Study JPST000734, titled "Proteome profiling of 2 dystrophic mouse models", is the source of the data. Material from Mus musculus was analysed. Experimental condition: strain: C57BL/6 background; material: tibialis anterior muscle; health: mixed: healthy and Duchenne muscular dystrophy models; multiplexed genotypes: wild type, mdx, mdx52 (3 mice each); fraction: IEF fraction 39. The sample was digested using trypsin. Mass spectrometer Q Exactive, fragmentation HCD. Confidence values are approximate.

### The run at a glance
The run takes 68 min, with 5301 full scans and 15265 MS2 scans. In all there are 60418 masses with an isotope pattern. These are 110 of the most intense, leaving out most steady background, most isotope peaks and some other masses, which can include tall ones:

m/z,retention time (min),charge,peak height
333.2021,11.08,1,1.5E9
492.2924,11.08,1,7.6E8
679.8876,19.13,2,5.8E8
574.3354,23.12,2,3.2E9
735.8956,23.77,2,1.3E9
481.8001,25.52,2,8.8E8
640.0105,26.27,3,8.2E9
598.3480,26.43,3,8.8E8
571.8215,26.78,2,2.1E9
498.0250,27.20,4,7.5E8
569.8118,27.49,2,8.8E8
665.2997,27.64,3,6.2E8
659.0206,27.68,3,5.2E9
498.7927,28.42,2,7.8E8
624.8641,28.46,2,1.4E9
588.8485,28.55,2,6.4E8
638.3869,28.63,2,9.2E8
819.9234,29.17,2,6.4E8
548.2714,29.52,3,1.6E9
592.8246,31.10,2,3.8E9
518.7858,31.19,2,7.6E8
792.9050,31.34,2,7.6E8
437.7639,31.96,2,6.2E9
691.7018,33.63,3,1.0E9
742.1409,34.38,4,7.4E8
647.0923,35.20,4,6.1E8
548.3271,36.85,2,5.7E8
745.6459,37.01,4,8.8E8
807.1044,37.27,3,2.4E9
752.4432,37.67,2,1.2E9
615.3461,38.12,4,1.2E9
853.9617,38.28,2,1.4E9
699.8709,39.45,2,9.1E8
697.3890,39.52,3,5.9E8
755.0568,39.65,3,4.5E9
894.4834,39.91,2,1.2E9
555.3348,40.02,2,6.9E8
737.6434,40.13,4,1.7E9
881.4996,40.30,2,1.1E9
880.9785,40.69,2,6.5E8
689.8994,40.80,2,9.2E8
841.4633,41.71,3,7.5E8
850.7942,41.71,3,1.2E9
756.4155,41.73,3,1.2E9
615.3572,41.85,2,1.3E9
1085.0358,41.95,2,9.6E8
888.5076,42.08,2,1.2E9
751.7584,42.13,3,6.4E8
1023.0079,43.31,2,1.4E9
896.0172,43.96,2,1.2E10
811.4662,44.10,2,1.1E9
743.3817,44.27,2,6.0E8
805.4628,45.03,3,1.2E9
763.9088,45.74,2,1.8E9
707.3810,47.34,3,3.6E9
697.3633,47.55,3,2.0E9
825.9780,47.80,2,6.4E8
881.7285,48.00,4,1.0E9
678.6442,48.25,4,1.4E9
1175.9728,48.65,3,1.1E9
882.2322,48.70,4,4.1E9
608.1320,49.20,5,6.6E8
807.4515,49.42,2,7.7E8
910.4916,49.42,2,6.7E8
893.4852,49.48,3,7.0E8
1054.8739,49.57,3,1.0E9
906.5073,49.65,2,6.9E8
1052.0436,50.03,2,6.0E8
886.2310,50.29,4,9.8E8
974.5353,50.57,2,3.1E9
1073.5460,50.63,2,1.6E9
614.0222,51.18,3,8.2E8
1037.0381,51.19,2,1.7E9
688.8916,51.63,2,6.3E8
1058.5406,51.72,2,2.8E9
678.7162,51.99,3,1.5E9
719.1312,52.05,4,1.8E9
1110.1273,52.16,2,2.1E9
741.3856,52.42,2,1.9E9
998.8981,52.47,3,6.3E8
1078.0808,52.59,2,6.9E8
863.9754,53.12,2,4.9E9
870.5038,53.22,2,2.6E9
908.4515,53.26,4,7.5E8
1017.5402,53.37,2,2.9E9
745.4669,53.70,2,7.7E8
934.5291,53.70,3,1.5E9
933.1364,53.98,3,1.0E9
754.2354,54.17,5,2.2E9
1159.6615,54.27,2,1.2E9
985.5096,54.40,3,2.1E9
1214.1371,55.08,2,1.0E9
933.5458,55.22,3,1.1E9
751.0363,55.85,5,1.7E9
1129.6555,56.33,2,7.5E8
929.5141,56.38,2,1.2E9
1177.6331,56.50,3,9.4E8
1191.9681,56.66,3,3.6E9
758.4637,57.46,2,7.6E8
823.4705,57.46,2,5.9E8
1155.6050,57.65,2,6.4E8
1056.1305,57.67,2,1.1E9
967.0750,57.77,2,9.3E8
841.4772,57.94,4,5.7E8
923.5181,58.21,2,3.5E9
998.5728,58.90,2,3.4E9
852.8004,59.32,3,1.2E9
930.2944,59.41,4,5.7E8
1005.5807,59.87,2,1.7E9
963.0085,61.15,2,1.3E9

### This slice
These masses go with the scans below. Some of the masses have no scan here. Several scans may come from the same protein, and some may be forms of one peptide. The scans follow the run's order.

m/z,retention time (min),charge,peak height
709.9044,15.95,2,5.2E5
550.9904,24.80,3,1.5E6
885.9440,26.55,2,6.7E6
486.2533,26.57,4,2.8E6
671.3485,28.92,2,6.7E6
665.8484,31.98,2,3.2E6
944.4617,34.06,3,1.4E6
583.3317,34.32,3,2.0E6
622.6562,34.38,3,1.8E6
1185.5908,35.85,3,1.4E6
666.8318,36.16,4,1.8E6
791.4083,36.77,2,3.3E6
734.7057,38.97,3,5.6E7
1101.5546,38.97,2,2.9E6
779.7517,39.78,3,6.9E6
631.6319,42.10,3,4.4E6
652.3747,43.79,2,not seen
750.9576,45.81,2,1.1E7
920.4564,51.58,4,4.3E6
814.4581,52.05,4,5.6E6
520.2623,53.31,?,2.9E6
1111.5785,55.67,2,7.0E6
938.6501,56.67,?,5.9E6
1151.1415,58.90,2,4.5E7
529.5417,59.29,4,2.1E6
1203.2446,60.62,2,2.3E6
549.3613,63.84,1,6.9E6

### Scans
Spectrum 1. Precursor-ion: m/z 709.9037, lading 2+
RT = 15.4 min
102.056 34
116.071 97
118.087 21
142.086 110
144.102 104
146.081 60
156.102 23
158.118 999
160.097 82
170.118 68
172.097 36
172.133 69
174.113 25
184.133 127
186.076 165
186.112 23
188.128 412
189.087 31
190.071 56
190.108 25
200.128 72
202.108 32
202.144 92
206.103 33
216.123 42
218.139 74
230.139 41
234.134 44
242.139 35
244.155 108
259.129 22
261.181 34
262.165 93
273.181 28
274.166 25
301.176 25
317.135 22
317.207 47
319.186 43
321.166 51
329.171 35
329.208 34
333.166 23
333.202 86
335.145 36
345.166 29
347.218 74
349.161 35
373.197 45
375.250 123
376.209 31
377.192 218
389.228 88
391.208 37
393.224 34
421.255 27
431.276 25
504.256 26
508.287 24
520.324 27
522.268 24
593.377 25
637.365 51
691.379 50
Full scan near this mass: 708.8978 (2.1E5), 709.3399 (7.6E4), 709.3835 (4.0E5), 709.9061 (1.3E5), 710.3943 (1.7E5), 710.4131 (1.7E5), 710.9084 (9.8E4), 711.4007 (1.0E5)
Peak annotations: nothing assigned
Ranking: unknown

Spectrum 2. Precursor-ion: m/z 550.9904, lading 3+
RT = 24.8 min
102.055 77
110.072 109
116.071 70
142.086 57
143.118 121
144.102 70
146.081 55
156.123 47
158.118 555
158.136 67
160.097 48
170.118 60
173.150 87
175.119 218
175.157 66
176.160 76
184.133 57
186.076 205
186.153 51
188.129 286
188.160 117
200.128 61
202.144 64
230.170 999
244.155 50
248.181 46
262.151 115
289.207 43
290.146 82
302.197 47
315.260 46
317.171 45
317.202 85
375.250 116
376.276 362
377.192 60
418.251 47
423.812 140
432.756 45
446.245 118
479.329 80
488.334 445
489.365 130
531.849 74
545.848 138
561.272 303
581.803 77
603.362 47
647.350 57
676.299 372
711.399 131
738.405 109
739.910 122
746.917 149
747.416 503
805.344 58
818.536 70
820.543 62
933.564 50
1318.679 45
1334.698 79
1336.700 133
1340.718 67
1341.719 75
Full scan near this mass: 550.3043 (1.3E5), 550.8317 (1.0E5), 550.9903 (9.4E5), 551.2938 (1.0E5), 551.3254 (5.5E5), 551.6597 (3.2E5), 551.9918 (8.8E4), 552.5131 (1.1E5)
Peak annotations: y1 at 376.28 | y2 at 489.37 | y3^2 at 423.81 | y4^2 at 488.33 | y5^2 at 545.85 | y6^2 at 603.36 | b1 at 317.20 | b2 at 446.25 | b3 at 561.27 | b4 at 676.30 | b5 at 805.34 | b6^2 at 581.80 | y4-H2O^2 at 479.33 | a1 at 289.21 | a2 at 418.25 | imm(E) at 102.06 | cleaved tag at 230.17
Ranking:
1. (tmt)-SEDDEK(tmt)LK(tmt) - 99%

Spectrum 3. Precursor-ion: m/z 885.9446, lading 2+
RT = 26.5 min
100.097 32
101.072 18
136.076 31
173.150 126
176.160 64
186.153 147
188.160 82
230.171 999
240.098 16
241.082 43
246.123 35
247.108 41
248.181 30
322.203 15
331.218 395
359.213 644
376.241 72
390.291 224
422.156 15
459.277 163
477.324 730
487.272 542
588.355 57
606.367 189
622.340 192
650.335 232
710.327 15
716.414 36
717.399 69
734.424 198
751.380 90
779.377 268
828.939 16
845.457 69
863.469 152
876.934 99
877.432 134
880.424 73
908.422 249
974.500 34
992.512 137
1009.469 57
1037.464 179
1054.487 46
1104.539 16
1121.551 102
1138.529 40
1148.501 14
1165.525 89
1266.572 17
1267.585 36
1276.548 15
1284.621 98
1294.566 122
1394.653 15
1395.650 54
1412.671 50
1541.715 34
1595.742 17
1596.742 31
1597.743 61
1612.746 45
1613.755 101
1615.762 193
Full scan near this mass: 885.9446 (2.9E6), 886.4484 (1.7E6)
Peak annotations: nothing assigned
Ranking: not identified

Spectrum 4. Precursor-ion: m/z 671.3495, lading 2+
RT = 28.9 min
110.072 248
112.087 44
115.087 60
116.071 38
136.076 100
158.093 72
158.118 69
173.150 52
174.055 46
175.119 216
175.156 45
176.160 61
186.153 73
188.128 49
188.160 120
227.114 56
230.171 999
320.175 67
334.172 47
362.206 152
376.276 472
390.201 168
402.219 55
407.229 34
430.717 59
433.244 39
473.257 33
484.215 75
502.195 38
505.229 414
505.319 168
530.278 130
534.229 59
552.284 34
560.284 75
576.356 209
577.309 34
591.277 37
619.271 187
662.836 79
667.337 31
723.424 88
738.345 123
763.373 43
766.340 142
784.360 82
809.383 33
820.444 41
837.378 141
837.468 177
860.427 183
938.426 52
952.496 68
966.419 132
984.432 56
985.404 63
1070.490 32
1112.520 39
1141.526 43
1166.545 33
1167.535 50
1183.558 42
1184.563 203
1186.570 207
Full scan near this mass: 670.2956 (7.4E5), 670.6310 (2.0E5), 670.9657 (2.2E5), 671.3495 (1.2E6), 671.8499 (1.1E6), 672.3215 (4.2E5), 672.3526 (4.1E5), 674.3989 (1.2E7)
Peak annotations: y1 at 376.28 | y2 at 505.32 | y3 at 576.36 | y4 at 723.42 | y5 at 837.47 | y6 at 952.50 | b1 at 390.20 | b2 at 505.23 | b3 at 619.27 | b4 at 766.34 | b5 at 837.38 | b6 at 966.42 | y5-NH3 at 820.44 | a1 at 362.21 | a3 at 591.28 | a4 at 738.35 | a5 at 809.38 | a6 at 938.43 | precursor-NH3^2 at 662.84 | cleaved tag at 230.17
Ranking:
1. (tmt)-C(cam)DNFAEK(tmt) - 99%

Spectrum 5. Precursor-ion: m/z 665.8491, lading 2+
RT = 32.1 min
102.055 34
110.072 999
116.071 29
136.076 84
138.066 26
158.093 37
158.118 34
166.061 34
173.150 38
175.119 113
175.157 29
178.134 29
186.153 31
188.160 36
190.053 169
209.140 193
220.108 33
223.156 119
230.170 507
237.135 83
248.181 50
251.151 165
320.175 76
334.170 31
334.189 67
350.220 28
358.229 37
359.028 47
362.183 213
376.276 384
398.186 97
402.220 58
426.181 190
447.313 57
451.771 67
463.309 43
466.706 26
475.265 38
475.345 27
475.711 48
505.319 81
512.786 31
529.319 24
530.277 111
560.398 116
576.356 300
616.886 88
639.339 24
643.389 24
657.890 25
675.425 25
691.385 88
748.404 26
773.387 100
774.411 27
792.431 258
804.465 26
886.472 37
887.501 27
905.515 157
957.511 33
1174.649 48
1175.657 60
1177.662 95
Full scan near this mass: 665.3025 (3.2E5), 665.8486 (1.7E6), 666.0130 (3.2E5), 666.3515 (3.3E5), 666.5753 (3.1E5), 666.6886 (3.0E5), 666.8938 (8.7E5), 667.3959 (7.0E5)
Peak annotations: y1 at 376.28 | y2 at 505.32 | y3 at 576.36 | y4 at 691.39 | y5 at 792.43 | y6 at 905.52 | b1 at 190.05 | b3 at 426.18 | y6-H2O at 887.50 | y7-H2O^2 at 512.79 | b3-CH4SO at 362.18 | b4-CH4SO at 475.27 | a3 at 398.19 | int(VH-CO) at 209.14 | int(HL-CO) at 223.16 | int(VH) at 237.14 | int(HL) at 251.15 | int(VHL) at 350.22 | imm(E) at 102.06 | imm(H) at 110.07 | cleaved tag at 230.17
Ranking:
1. (ac)-M(ox)VHLTDAEK(tmt) - 99%

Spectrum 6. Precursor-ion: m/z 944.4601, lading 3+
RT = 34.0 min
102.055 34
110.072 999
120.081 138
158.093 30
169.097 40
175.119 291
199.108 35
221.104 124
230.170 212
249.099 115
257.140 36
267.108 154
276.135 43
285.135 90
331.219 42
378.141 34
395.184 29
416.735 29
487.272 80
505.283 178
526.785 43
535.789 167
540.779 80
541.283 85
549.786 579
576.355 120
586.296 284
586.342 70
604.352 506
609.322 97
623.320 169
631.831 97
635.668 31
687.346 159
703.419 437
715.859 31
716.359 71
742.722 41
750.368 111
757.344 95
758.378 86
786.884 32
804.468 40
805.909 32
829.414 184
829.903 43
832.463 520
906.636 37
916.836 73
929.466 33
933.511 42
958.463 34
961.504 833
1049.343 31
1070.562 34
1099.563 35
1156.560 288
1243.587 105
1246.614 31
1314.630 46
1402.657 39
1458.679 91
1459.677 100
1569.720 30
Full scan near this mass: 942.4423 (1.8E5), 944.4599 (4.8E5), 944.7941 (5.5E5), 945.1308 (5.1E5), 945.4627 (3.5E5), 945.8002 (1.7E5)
Peak annotations: y1 at 175.12 | y6 at 586.30 | y7 at 687.35 | y8 at 758.38 | y9 at 829.41 | y10 at 958.46 | y12 at 1156.56 | y13 at 1243.59 | y14 at 1314.63 | y16 at 1458.68 | b1 at 331.22 | b3 at 505.28 | b4 at 604.35 | b5 at 703.42 | b6 at 832.46 | b7 at 961.50 | b8^2 at 549.79 | b9^2 at 623.32 | b11^2 at 715.86 | y1-NH3 at 158.09 | y6-NH3^2 at 285.14 | y17-NH3 at 1569.72 | b3-H2O at 487.27 | b4-H2O at 586.34 | b8-H2O^2 at 540.78 | b12-H2O^2 at 750.37 | b14-NH3^2 at 829.90 | a4 at 576.36 | a6 at 804.47 | a7 at 933.51 | int(PA) at 169.10 | int(PT) at 199.11 | int(EH-H2O) at 249.10 | int(EH) at 267.11 | int(FQ) at 276.14 | imm(E) at 102.06 | imm(H) at 110.07 | imm(F) at 120.08 | cleaved tag at 230.17 | b8-H2O^2+i at 541.28 | y16+i at 1459.68
Ranking:
1. (tmt)-TSSVVEEHFQGSASPTEAATPAAGDR - 99%

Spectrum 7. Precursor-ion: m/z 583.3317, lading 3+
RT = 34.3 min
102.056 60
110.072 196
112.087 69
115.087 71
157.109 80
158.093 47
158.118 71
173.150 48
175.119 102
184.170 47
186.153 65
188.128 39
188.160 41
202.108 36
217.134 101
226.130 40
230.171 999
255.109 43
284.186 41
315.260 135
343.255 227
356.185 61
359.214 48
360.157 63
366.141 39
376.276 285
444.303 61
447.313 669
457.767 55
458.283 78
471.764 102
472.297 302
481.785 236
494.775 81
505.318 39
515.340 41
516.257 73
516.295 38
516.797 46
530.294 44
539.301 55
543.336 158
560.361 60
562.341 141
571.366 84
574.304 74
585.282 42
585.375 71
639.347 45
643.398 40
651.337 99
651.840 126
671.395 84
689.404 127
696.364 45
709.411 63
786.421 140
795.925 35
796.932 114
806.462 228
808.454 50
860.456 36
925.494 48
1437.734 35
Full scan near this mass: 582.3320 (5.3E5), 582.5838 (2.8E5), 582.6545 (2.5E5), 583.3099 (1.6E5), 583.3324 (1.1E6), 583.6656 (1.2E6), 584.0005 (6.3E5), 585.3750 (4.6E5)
Peak annotations: y1 at 376.28 | y2 at 447.31 | y3 at 562.34 | y4 at 709.41 | y5 at 806.46 | y6^2 at 481.79 | y7^2 at 539.30 | b1 at 343.26 | b2 at 472.30 | b3 at 543.34 | b4 at 671.40 | b5 at 786.42 | b6^2 at 471.76 | b9^2 at 651.34 | y7-H2O^2 at 530.29 | b6-NH3 at 925.49 | a1 at 315.26 | a2 at 444.30 | a3 at 515.34 | a4 at 643.40 | int(PFD) at 360.16 | int(N(deam)RPF) at 516.26 | imm(E) at 102.06 | imm(R-NH3) at 112.09 | cleaved tag at 230.17 | b9^2+i at 651.84
Ranking:
1. (tmt)-IEAQN(deam)RPFDAK(tmt) - 99%

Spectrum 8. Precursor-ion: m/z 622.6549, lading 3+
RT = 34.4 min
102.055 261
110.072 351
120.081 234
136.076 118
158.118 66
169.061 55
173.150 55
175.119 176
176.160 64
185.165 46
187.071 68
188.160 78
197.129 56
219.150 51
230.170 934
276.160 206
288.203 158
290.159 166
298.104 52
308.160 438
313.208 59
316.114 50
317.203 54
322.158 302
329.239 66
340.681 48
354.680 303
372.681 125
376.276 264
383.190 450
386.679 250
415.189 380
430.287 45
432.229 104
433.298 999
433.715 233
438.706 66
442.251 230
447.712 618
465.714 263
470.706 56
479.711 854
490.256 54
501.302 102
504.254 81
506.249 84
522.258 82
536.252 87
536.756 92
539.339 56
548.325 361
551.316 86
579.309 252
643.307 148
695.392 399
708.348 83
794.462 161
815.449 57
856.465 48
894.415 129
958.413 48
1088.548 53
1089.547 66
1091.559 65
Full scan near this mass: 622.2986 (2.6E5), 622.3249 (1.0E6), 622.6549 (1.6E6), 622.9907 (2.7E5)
Peak annotations: y1 at 376.28 | y2 at 433.30 | y3 at 548.33 | y4 at 695.39 | y5 at 794.46 | b2 at 506.25 | b3 at 643.31 | b3^2 at 322.16 | b4^2 at 386.68 | b5^2 at 415.19 | b6 at 958.41 | b6^2 at 479.71 | b7^2 at 536.25 | b2-CH4SO at 442.25 | b3-CH4SO at 579.31 | b4-CH4SO at 708.35 | b6-CH4SO at 894.42 | b6-H2O^2 at 470.71 | int(EG-H2O) at 169.06 | int(EG) at 187.07 | int(EGE-H2O) at 298.10 | int(EGE) at 316.11 | imm(E) at 102.06 | imm(H) at 110.07 | imm(F) at 120.08 | cleaved tag at 230.17 | b7^2+i at 536.76
Ranking:
1. (tmt)-M(ox)EHEGEIVFDGK(tmt) isolated at M+1 - 98%

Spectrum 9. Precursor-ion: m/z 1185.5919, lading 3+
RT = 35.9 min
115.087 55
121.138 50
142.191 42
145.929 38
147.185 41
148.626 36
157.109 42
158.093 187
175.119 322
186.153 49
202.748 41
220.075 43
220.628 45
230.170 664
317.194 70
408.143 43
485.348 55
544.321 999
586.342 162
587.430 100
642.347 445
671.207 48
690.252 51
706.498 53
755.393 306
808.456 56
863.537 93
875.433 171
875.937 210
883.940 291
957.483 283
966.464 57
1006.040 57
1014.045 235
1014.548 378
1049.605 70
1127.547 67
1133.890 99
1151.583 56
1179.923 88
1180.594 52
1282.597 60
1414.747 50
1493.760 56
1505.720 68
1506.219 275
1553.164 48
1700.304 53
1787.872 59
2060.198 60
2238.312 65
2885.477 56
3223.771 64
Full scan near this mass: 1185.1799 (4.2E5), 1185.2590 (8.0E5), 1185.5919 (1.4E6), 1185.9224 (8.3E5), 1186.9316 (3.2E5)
Peak annotations: y1 at 175.12 | y3 at 317.19 | y5 at 544.32 | y10 at 957.48 | y15^2 at 755.39 | y17^2 at 883.94 | b1 at 587.43 | b3 at 863.54 | b5 at 1049.61 | b7^2 at 642.35 | b12 at 1787.87 | b24^2 at 1505.72 | y1-H2O at 157.11 | y1-NH3 at 158.09 | y17-NH3^2 at 875.43 | b16-NH3^2 at 1127.55 | a2 at 706.50 | cleaved tag at 230.17 | y17-NH3^2+i at 875.94 | b24^2+i at 1506.22
Ranking:
1. (tmt)-K(tmt)FEEGSFTNSSDQEPEGLRPSGGDVQAAR isolated at M+1 - 90%

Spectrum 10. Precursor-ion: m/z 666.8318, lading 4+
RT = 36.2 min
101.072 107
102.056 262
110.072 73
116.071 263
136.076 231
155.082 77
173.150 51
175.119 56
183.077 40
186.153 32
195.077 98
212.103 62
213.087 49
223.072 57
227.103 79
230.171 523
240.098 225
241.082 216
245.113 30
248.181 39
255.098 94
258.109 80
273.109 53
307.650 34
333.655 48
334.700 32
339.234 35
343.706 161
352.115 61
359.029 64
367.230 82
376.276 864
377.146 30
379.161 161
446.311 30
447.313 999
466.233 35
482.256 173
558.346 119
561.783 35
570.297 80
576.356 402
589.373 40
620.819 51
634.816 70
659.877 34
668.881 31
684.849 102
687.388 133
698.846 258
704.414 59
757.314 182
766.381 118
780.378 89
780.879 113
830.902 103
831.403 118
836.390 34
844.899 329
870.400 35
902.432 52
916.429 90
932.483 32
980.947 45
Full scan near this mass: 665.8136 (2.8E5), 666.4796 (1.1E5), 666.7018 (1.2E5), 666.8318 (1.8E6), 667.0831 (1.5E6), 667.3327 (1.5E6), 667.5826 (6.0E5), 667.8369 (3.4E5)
Peak annotations: y1 at 376.28 | y3 at 576.36 | y4 at 704.41 | b1 at 367.23 | b2 at 482.26 | b4 at 757.31 | b4^2 at 379.16 | b5 at 870.40 | b7^2 at 570.30 | b8^2 at 634.82 | b9^2 at 698.85 | b9^3 at 466.23 | b10^2 at 780.38 | b11^2 at 844.90 | b12^2 at 916.43 | b13^2 at 980.95 | y3-H2O at 558.35 | y4-NH3 at 687.39 | y4-H2O^2 at 343.71 | b7-NH3^2 at 561.78 | b11-NH3^2 at 836.39 | a1 at 339.23 | int(EQ-H2O) at 240.10 | int(EE(me)-CO) at 245.11 | int(EE(me)-H2O) at 255.10 | int(EQ) at 258.11 | int(EE(me)) at 273.11 | imm(Q) at 101.07 | imm(E) at 102.06 | imm(H) at 110.07 | imm(Y) at 136.08 | cleaved tag at 230.17 | b10^2+i at 780.88
Ranking:
1. (tmt)-HDC(cam)DLLREQYEE(me)EQE(me)GK(tmt) - 80%
2. (tmt)-HDC(cam)DLLREQYEEE(me)QE(me)GK(tmt) - 5%
Localization is not certain.

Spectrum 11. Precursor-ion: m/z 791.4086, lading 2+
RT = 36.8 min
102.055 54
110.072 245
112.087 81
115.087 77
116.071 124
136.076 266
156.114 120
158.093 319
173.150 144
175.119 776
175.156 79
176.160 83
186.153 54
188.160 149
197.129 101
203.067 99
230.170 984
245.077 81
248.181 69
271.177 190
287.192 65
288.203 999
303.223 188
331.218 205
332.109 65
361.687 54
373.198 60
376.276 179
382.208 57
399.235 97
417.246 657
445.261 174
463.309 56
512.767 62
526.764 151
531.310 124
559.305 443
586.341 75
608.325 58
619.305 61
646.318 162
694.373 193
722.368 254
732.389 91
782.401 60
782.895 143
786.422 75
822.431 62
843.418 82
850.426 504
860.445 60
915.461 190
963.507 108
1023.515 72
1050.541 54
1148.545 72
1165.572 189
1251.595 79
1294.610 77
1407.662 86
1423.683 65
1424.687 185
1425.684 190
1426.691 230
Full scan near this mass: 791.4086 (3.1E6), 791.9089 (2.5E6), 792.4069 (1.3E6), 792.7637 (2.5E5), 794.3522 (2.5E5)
Peak annotations: y1 at 175.12 | y2 at 288.20 | y3 at 417.25 | y5 at 619.31 | y6 at 732.39 | y7 at 860.45 | y8 at 1023.52 | y10 at 1251.60 | b1 at 331.22 | b2 at 445.26 | b3 at 559.31 | b4 at 722.37 | b5 at 850.43 | b6 at 963.51 | b7 at 1050.54 | b8 at 1165.57 | b9 at 1294.61 | y1-NH3 at 158.09 | y2-NH3 at 271.18 | y3-H2O at 399.24 | y7-NH3 at 843.42 | b8-NH3 at 1148.55 | a1 at 303.22 | a3 at 531.31 | a4 at 694.37 | a5 at 822.43 | precursor-H2O^2 at 782.40 | precursor-NH3^2 at 782.90 | int(SD) at 203.07 | int(DE) at 245.08 | int(SDE) at 332.11 | imm(E) at 102.06 | imm(R-NH3) at 112.09 | imm(Y) at 136.08 | cleaved tag at 230.17
Ranking:
1. (tmt)-TNNYQLSDELR - 99%

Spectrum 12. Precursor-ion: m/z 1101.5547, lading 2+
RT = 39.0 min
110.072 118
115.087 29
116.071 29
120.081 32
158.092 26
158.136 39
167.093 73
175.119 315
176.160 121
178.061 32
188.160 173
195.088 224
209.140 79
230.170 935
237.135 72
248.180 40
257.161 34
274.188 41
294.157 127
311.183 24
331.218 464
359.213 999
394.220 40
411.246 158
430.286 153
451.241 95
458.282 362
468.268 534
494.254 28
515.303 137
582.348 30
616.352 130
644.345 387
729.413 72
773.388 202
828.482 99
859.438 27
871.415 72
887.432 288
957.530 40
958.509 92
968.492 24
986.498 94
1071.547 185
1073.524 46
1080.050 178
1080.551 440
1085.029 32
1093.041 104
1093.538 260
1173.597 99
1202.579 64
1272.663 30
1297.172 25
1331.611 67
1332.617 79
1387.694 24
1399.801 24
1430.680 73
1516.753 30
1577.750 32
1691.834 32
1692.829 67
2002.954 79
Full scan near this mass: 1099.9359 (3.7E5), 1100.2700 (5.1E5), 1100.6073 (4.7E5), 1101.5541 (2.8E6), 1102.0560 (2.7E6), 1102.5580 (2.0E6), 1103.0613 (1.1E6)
Peak annotations: y1 at 175.12 | y2 at 274.19 | y3 at 411.25 | y4 at 468.27 | b1 at 359.21 | b2 at 458.28 | b3 at 515.30 | b4 at 644.35 | b5 at 773.39 | b6 at 887.43 | b7 at 986.50 | b8 at 1073.52 | b9 at 1202.58 | b10 at 1331.61 | b11 at 1430.68 | b12 at 1577.75 | y1-NH3 at 158.09 | y2-NH3 at 257.16 | y3-NH3 at 394.22 | y4-NH3 at 451.24 | b7-H2O at 968.49 | a1 at 331.22 | a2 at 430.29 | a4 at 616.35 | a6 at 859.44 | a7 at 958.51 | int(GH-CO) at 167.09 | int(GH) at 195.09 | int(HV-CO) at 209.14 | int(HV) at 237.14 | int(GHV) at 294.16 | imm(H) at 110.07 | imm(F) at 120.08 | cleaved tag at 230.17 | b10+i at 1332.62
Ranking:
1. (tmt)-EVGEENVSEEVFRGHVR isolated at M+1 - 90%

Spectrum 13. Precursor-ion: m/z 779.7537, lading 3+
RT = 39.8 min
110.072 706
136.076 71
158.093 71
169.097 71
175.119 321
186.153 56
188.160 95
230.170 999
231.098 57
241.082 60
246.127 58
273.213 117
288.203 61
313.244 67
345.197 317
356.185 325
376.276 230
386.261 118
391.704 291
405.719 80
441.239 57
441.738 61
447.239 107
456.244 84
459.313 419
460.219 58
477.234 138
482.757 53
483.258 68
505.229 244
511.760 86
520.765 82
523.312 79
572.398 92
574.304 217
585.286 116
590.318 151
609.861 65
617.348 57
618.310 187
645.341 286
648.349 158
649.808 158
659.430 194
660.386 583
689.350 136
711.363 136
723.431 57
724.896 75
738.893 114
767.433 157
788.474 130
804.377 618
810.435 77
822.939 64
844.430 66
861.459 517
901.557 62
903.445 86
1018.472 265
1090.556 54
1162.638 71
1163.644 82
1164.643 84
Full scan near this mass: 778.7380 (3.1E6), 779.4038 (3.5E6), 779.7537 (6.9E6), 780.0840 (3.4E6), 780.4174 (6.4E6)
Peak annotations: y1 at 175.12 | y2 at 288.20 | y7 at 861.46 | y8^2 at 609.86 | y9^2 at 660.39 | y11^2 at 767.43 | b1 at 345.20 | b2 at 505.23 | b3 at 618.31 | b4 at 689.35 | b5 at 804.38 | b6 at 903.45 | b7 at 1018.47 | b9^2 at 738.89 | b11^2 at 822.94 | y1-NH3 at 158.09 | y7-NH3 at 844.43 | a2 at 477.23 | a3 at 590.32 | int(PAYQ) at 460.22 | imm(Y) at 136.08 | cleaved tag at 230.17
Ranking:
1. (tmt)-DC(cam)LADVDTK(tmt)PAYQNLR - 90%

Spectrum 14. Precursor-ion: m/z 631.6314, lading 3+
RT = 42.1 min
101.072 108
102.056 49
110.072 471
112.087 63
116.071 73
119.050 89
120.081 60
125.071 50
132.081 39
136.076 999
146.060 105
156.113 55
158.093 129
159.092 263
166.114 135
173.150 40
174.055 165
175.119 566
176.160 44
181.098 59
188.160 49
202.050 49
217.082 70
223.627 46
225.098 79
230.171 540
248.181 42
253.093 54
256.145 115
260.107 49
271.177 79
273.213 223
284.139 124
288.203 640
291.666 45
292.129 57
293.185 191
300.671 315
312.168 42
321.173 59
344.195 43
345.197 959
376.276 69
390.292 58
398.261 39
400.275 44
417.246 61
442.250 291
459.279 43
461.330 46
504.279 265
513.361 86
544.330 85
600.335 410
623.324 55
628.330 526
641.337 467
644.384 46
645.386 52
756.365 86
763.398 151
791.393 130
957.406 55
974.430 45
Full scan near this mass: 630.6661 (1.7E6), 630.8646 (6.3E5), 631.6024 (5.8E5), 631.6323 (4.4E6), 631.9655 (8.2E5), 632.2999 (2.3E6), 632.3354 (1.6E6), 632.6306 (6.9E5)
Peak annotations: y1 at 175.12 | y2 at 288.20 | y3 at 417.25 | y4 at 504.28 | y5 at 641.34 | y5^2 at 321.17 | y6 at 756.37 | y7 at 974.43 | b1 at 345.20 | b2 at 442.25 | b3 at 628.33 | b4 at 791.39 | y1-NH3 at 158.09 | y2-NH3 at 271.18 | y5-H2O at 623.32 | y5-H2O^2 at 312.17 | y7-NH3 at 957.41 | a3 at 600.34 | a4 at 763.40 | int(SE) at 217.08 | int(HS) at 225.10 | int(DH) at 253.09 | int(PW-CO) at 256.15 | int(PW) at 284.14 | int(YQ) at 292.13 | imm(Q) at 101.07 | imm(E) at 102.06 | imm(H) at 110.07 | imm(R-NH3) at 112.09 | imm(Y) at 136.08 | imm(W) at 159.09 | cleaved tag at 230.17
Ranking:
1. (tmt)-DPWYQW(diox)DHSELR - 90%

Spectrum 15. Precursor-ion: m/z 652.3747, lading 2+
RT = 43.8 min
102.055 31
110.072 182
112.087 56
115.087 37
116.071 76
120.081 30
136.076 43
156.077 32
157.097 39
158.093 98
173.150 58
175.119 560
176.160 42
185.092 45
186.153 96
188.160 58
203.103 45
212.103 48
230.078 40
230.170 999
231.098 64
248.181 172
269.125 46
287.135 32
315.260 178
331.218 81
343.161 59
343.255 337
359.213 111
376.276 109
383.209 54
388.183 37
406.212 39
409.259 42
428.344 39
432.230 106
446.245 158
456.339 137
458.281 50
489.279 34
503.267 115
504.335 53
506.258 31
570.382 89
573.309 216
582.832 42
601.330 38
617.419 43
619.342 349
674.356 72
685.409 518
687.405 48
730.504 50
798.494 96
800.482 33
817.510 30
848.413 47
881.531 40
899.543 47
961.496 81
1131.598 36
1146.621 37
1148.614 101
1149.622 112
Peak annotations: y1 at 175.12 | y4 at 506.26 | y5 at 619.34 | y7 at 848.41 | y8 at 961.50 | b1 at 343.26 | b2 at 456.34 | b3 at 570.38 | b4 at 685.41 | b5 at 798.49 | b6 at 899.54 | y1-NH3 at 158.09 | y2-NH3 at 287.14 | y3-NH3 at 388.18 | y5-H2O at 601.33 | b6-H2O at 881.53 | a1 at 315.26 | a2 at 428.34 | int(TT-H2O) at 185.09 | int(TT) at 203.10 | int(ND) at 230.08 | int(TQ(deam)) at 231.10 | int(IND) at 343.16 | imm(R-NH3) at 112.09 | cleaved tag at 230.17
Ranking:
1. (tmt)-LINDLTTQ(deam)R - 99%

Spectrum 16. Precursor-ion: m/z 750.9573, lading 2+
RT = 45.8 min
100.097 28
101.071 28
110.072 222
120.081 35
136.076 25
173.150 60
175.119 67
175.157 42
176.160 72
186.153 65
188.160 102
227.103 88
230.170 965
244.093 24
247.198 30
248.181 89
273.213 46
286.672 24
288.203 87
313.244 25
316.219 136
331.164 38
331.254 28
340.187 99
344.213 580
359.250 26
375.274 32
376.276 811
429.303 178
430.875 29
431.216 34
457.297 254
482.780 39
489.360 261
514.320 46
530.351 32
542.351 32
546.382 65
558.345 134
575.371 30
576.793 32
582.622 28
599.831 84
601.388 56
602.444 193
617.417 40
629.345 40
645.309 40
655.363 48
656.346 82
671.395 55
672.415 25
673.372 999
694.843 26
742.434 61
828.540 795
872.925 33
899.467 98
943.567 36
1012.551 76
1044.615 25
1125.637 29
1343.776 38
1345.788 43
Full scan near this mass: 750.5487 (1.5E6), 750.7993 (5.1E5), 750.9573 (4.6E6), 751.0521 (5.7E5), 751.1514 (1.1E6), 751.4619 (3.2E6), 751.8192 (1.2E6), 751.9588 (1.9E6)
Peak annotations: y1 at 376.28 | y2 at 489.36 | y3 at 602.44 | y5 at 828.54 | y6 at 943.57 | y7 at 1044.62 | b1 at 344.21 | b2 at 457.30 | b3 at 558.35 | b4 at 673.37 | b6 at 899.47 | b7 at 1012.55 | b8 at 1125.64 | y1-NH3 at 359.25 | b4-H2O at 655.36 | b4-NH3 at 656.35 | a1 at 316.22 | a2 at 429.30 | a3 at 530.35 | int(PE) at 227.10 | int(PEL) at 340.19 | cleaved tag at 230.17
Ranking:
1. (tmt)-NLTDPELIK(tmt) - 99%

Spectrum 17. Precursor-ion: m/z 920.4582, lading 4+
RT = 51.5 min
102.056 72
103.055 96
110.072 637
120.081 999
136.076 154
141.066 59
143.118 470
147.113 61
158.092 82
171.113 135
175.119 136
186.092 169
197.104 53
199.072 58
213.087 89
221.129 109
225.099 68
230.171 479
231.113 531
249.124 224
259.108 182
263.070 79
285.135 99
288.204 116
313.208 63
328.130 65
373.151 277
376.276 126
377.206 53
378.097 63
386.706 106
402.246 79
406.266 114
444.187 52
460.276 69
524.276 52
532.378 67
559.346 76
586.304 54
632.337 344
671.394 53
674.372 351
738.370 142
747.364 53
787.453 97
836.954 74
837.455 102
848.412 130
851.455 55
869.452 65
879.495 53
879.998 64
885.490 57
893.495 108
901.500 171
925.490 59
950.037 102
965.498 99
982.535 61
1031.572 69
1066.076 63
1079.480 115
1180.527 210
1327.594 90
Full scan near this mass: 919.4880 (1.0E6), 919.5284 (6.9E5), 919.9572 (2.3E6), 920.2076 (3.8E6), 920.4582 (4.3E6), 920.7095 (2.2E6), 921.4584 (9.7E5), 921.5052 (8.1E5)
Peak annotations: y1 at 175.12 | y2 at 288.20 | y3 at 402.25 | y5 at 632.34 | y6 at 747.36 | y7 at 848.41 | y9 at 1079.48 | y10 at 1180.53 | y11 at 1327.59 | b1 at 377.21 | b2 at 524.28 | b4 at 738.37 | b5 at 851.46 | b6 at 965.50 | b12^2 at 925.49 | y1-NH3 at 158.09 | b2-CH4SO at 460.28 | b3-CH4SO at 559.35 | b4-CH4SO at 674.37 | b5-CH4SO at 787.45 | b6-CH4SO at 901.50 | int(PDSDK(tmt)I) at 885.49 | imm(E) at 102.06 | imm(H) at 110.07 | imm(F) at 120.08 | imm(Y) at 136.08 | cleaved tag at 230.17
Ranking:
1. (tmt)-M(ox)FVDLNPDSDK(tmt)IIYSHFTC(cam)ATDTENIR isolated at M+2 - 98%

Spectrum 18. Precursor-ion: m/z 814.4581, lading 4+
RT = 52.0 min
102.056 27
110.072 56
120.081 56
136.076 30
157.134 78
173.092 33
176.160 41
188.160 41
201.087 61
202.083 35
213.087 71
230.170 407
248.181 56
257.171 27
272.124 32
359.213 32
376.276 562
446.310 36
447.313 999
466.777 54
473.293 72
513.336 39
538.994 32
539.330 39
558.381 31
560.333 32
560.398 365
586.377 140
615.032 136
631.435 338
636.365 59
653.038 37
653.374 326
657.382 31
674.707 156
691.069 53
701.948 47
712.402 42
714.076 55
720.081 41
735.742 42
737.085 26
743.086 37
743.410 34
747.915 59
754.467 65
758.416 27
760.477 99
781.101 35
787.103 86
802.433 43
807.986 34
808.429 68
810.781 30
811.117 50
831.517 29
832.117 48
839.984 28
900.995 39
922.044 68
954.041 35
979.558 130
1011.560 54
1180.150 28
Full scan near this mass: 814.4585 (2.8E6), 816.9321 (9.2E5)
Peak annotations: y1 at 376.28 | y2 at 447.31 | y3 at 560.40 | y4 at 631.44 | y5 at 760.48 | y6 at 831.52 | b1 at 359.21 | b4^2 at 466.78 | b6^2 at 701.95 | b8^2 at 839.98 | b10^2 at 954.04 | b10^3 at 636.37 | b11^2 at 1011.56 | b11^3 at 674.71 | b12^3 at 712.40 | b16^3 at 832.12 | int(AE-CO) at 173.09 | int(AE) at 201.09 | int(SN) at 202.08 | int(AEA) at 272.12 | imm(E) at 102.06 | cleaved tag at 230.17
Ranking:
1. (tmt)-EK(tmt)SELK(tmt)M(ox)EIDDLSSNAEAIAK(tmt) isolated at M+1 - 98%

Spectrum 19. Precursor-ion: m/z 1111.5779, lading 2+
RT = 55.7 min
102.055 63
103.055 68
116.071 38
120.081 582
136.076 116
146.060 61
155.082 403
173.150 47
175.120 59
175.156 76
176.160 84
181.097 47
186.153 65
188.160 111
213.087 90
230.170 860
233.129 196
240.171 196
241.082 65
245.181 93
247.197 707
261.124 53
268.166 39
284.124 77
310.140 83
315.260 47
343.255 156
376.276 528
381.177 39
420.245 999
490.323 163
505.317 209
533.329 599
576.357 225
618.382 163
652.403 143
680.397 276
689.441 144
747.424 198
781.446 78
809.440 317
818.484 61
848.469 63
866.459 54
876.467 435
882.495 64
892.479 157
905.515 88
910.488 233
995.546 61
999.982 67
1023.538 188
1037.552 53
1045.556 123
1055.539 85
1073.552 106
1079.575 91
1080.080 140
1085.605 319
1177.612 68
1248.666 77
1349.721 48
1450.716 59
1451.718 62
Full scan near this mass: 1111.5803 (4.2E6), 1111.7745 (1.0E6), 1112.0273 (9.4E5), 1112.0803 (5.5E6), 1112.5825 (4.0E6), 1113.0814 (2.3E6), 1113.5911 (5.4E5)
Peak annotations: y1 at 376.28 | y2 at 505.32 | y3 at 576.36 | y4 at 689.44 | y5 at 818.48 | y6 at 905.52 | b1 at 420.25 | b2 at 533.33 | b3 at 680.40 | b4 at 809.44 | b5 at 910.49 | b6 at 1073.55 | y8-CH4SO at 1085.61 | y9-CH4SO at 1248.67 | y10-CH4SO at 1349.72 | b5-H2O at 892.48 | b6-H2O at 1055.54 | a3 at 652.40 | a4 at 781.45 | a5 at 882.50 | a6 at 1045.56 | precursor-CH4SO^2 at 1079.58 | int(YP-CO) at 233.13 | int(YP) at 261.12 | imm(E) at 102.06 | imm(F) at 120.08 | imm(Y) at 136.08 | cleaved tag at 230.17 | precursor-CH4SO^2+i at 1080.08
Ranking:
1. (tmt)-W(kyn)LFETYPM(ox)SELAEK(tmt) - 85%

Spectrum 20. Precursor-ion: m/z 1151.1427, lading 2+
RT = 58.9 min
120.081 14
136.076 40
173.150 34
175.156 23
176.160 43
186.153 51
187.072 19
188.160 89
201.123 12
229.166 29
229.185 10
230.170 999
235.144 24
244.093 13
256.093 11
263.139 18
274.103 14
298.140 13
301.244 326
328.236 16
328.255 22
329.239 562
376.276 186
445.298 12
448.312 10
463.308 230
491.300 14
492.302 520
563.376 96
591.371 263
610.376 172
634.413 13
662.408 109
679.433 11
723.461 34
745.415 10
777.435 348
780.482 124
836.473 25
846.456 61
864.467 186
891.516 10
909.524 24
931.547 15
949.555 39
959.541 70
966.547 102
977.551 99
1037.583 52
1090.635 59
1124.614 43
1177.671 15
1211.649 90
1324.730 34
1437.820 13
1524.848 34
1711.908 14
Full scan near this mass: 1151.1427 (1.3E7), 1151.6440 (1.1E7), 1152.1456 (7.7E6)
Peak annotations: y1 at 376.28 | y2 at 463.31 | y3 at 610.38 | y4 at 723.46 | y5 at 780.48 | y6 at 909.52 | y7 at 966.55 | y8 at 1037.58 | y9 at 1124.61 | y10 at 1211.65 | y11 at 1324.73 | y12 at 1437.82 | y13 at 1524.85 | b1 at 329.24 | b2 at 492.30 | b3 at 591.37 | b4 at 662.41 | b5 at 777.44 | b6 at 864.47 | b7 at 977.55 | b8 at 1090.64 | b9 at 1177.67 | y2-H2O at 445.30 | y6-H2O at 891.52 | b6-H2O at 846.46 | b7-H2O at 959.54 | a1 at 301.24 | a3 at 563.38 | a4 at 634.41 | a6 at 836.47 | a7 at 949.56 | int(AD) at 187.07 | int(SL) at 201.12 | int(YV-CO) at 235.14 | int(GEG) at 244.09 | int(ADS-H2O) at 256.09 | int(YV) at 263.14 | int(ADS) at 274.10 | imm(F) at 120.08 | imm(Y) at 136.08 | cleaved tag at 230.17
Ranking:
1. (tmt)-VYVADSLISSAGEGLFSK(tmt) - 99%

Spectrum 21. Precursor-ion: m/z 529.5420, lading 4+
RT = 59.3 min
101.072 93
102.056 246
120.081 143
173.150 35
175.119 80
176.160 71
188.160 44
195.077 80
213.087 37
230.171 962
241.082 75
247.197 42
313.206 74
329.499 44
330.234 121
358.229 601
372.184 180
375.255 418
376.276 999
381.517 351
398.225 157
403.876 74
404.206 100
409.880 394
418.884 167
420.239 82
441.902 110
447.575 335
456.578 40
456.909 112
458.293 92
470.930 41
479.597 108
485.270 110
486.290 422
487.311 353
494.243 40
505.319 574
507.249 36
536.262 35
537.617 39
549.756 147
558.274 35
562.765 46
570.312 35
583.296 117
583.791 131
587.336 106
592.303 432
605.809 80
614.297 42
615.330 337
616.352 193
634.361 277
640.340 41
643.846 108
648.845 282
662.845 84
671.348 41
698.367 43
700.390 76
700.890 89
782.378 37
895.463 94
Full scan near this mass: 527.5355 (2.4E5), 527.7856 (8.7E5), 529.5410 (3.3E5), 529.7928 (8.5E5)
Peak annotations: y1 at 376.28 | y2 at 505.32 | y7^2 at 570.31 | y8^2 at 643.85 | y9^2 at 700.39 | b1 at 358.23 | b2 at 486.29 | b3 at 615.33 | y2-H2O at 487.31 | b4-H2O at 698.37 | a1 at 330.23 | a2 at 458.29 | a3 at 587.34 | int(LLIE(ca)) at 507.25 | imm(Q) at 101.07 | imm(E) at 102.06 | imm(F) at 120.08 | cleaved tag at 230.17 | y9^2+i at 700.89
Ranking:
1. (tmt)-QQETLFQLLIEEK(tmt), carrying a calcium ion in place of two protons (+37.947 Da) at an undetermined site - 90%

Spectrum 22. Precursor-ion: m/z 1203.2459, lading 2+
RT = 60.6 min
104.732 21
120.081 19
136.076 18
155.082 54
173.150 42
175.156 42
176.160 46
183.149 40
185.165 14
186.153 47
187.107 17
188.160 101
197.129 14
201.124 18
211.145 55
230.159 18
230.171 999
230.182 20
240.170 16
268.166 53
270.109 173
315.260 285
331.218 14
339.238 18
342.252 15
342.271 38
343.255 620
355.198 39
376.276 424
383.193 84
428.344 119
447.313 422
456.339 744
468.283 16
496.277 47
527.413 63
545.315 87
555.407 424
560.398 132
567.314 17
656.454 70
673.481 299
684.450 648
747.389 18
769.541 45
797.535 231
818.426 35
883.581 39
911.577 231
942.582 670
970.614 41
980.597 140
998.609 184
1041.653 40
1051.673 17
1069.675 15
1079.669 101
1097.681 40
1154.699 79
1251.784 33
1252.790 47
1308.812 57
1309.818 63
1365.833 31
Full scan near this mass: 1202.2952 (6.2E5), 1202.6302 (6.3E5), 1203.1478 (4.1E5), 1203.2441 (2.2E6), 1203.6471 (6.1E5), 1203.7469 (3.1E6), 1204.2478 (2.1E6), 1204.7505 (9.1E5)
Peak annotations: y1 at 376.28 | y2 at 447.31 | y3 at 560.40 | y4 at 673.48 | y7 at 942.58 | y8 at 1041.65 | y10 at 1251.78 | y11 at 1308.81 | b1 at 343.26 | b2 at 456.34 | b3 at 555.41 | b4 at 684.45 | b5 at 797.54 | b6 at 911.58 | b7 at 998.61 | b8 at 1097.68 | b9 at 1154.70 | y4-NH3 at 656.45 | b7-H2O at 980.60 | b8-H2O at 1079.67 | a1 at 315.26 | a2 at 428.34 | a3 at 527.41 | a5 at 769.54 | a6 at 883.58 | a7 at 970.61 | int(GP) at 155.08 | int(PL-CO) at 183.15 | int(SV) at 187.11 | int(VP) at 197.13 | int(PL) at 211.15 | int(GPL) at 268.17 | int(PGD) at 270.11 | int(PGDL) at 383.19 | int(PGDLI) at 496.28 | int(PGDLIA) at 567.31 | cleaved tag at 230.17 | y10+i at 1252.79 | y11+i at 1309.82
Ranking:
1. (tmt)-LLVELNSVGPLVPGDLIAK(tmt) - 99%

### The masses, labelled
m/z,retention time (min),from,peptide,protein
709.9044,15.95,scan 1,unknown,-
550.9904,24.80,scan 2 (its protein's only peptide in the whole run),(tmt)-SEDDEK(tmt)LK(tmt),Sarnp (rests on one peptide)
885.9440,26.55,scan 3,unknown,-
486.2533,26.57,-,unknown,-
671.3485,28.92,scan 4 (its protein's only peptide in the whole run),(tmt)-C(cam)DNFAEK(tmt),Bcas3 (rests on one peptide)
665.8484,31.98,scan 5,(ac)-M(ox)VHLTDAEK(tmt),Hbbt1 (or a close relative)
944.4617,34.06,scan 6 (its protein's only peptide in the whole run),(tmt)-TSSVVEEHFQGSASPTEAATPAAGDR,Zzef1 (rests on one peptide)
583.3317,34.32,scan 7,(tmt)-IEAQN(deam)RPFDAK(tmt),Myh2
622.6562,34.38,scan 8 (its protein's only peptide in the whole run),(tmt)-M(ox)EHEGEIVFDGK(tmt) isolated at M+1,Apob (rests on one peptide)
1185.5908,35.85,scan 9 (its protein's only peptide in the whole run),(tmt)-K(tmt)FEEGSFTNSSDQEPEGLRPSGGDVQAAR isolated at M+1,Xirp1 (rests on one peptide)
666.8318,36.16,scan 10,(tmt)-HDC(cam)DLLREQYEE(me)EQE(me)GK(tmt) (site uncertain),Myh8 (or a close relative)
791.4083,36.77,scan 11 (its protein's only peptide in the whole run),(tmt)-TNNYQLSDELR,Gripap1 (rests on one peptide)
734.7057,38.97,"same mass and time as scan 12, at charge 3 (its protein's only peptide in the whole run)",(tmt)-EVGEENVSEEVFRGHVR isolated at M+1,Hrc (rests on one peptide)
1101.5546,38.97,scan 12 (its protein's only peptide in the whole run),(tmt)-EVGEENVSEEVFRGHVR isolated at M+1,Hrc (rests on one peptide)
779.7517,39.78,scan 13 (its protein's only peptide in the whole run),(tmt)-DC(cam)LADVDTK(tmt)PAYQNLR,Bod1 (or a close relative) (rests on one peptide)
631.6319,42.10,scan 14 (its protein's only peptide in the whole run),(tmt)-DPWYQW(diox)DHSELR,Ndufb8 (rests on one peptide)
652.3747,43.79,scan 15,(tmt)-LINDLTTQ(deam)R,Myh2
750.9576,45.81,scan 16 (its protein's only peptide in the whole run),(tmt)-NLTDPELIK(tmt),Lyrm1 (rests on one peptide)
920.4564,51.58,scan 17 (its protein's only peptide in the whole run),(tmt)-M(ox)FVDLNPDSDK(tmt)IIYSHFTC(cam)ATDTENIR isolated at M+2,Gna11 (or a close relative) (rests on one peptide)
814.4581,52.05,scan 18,(tmt)-EK(tmt)SELK(tmt)M(ox)EIDDLSSNAEAIAK(tmt) isolated at M+1,Myh8
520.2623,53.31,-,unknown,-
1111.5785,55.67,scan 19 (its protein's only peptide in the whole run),(tmt)-W(kyn)LFETYPM(ox)SELAEK(tmt),Xirp1 (rests on one peptide)
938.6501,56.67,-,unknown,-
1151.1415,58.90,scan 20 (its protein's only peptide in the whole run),(tmt)-VYVADSLISSAGEGLFSK(tmt),Setd7 (rests on one peptide)
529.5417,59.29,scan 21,"(tmt)-QQETLFQLLIEEK(tmt) plus a calcium ion in place of two protons (+37.947 Da), site not determined",Inpp1
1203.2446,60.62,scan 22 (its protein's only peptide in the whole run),(tmt)-LLVELNSVGPLVPGDLIAK(tmt),Pald1 (rests on one peptide)
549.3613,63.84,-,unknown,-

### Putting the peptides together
- Scans 7 and 15: 2 peptides of Myosin-2 (Myh2, G3UW82). These scans cover residues 25-35 and 1276-1284 of its 1942 residues.
- Scans 9 and 19: 2 peptides of Xin actin-binding repeat-containing protein 1 (Xirp1, O70373). These scans cover residues 129-157 and 600-613 of its 1129 residues.
- Scans 10 and 18: 2 peptides of Myosin-8 (Myh8, P13542). These scans cover residues 1223-1243 and 1341-1357 of its 1937 residues. 1 of the peptides could also come from a close relative.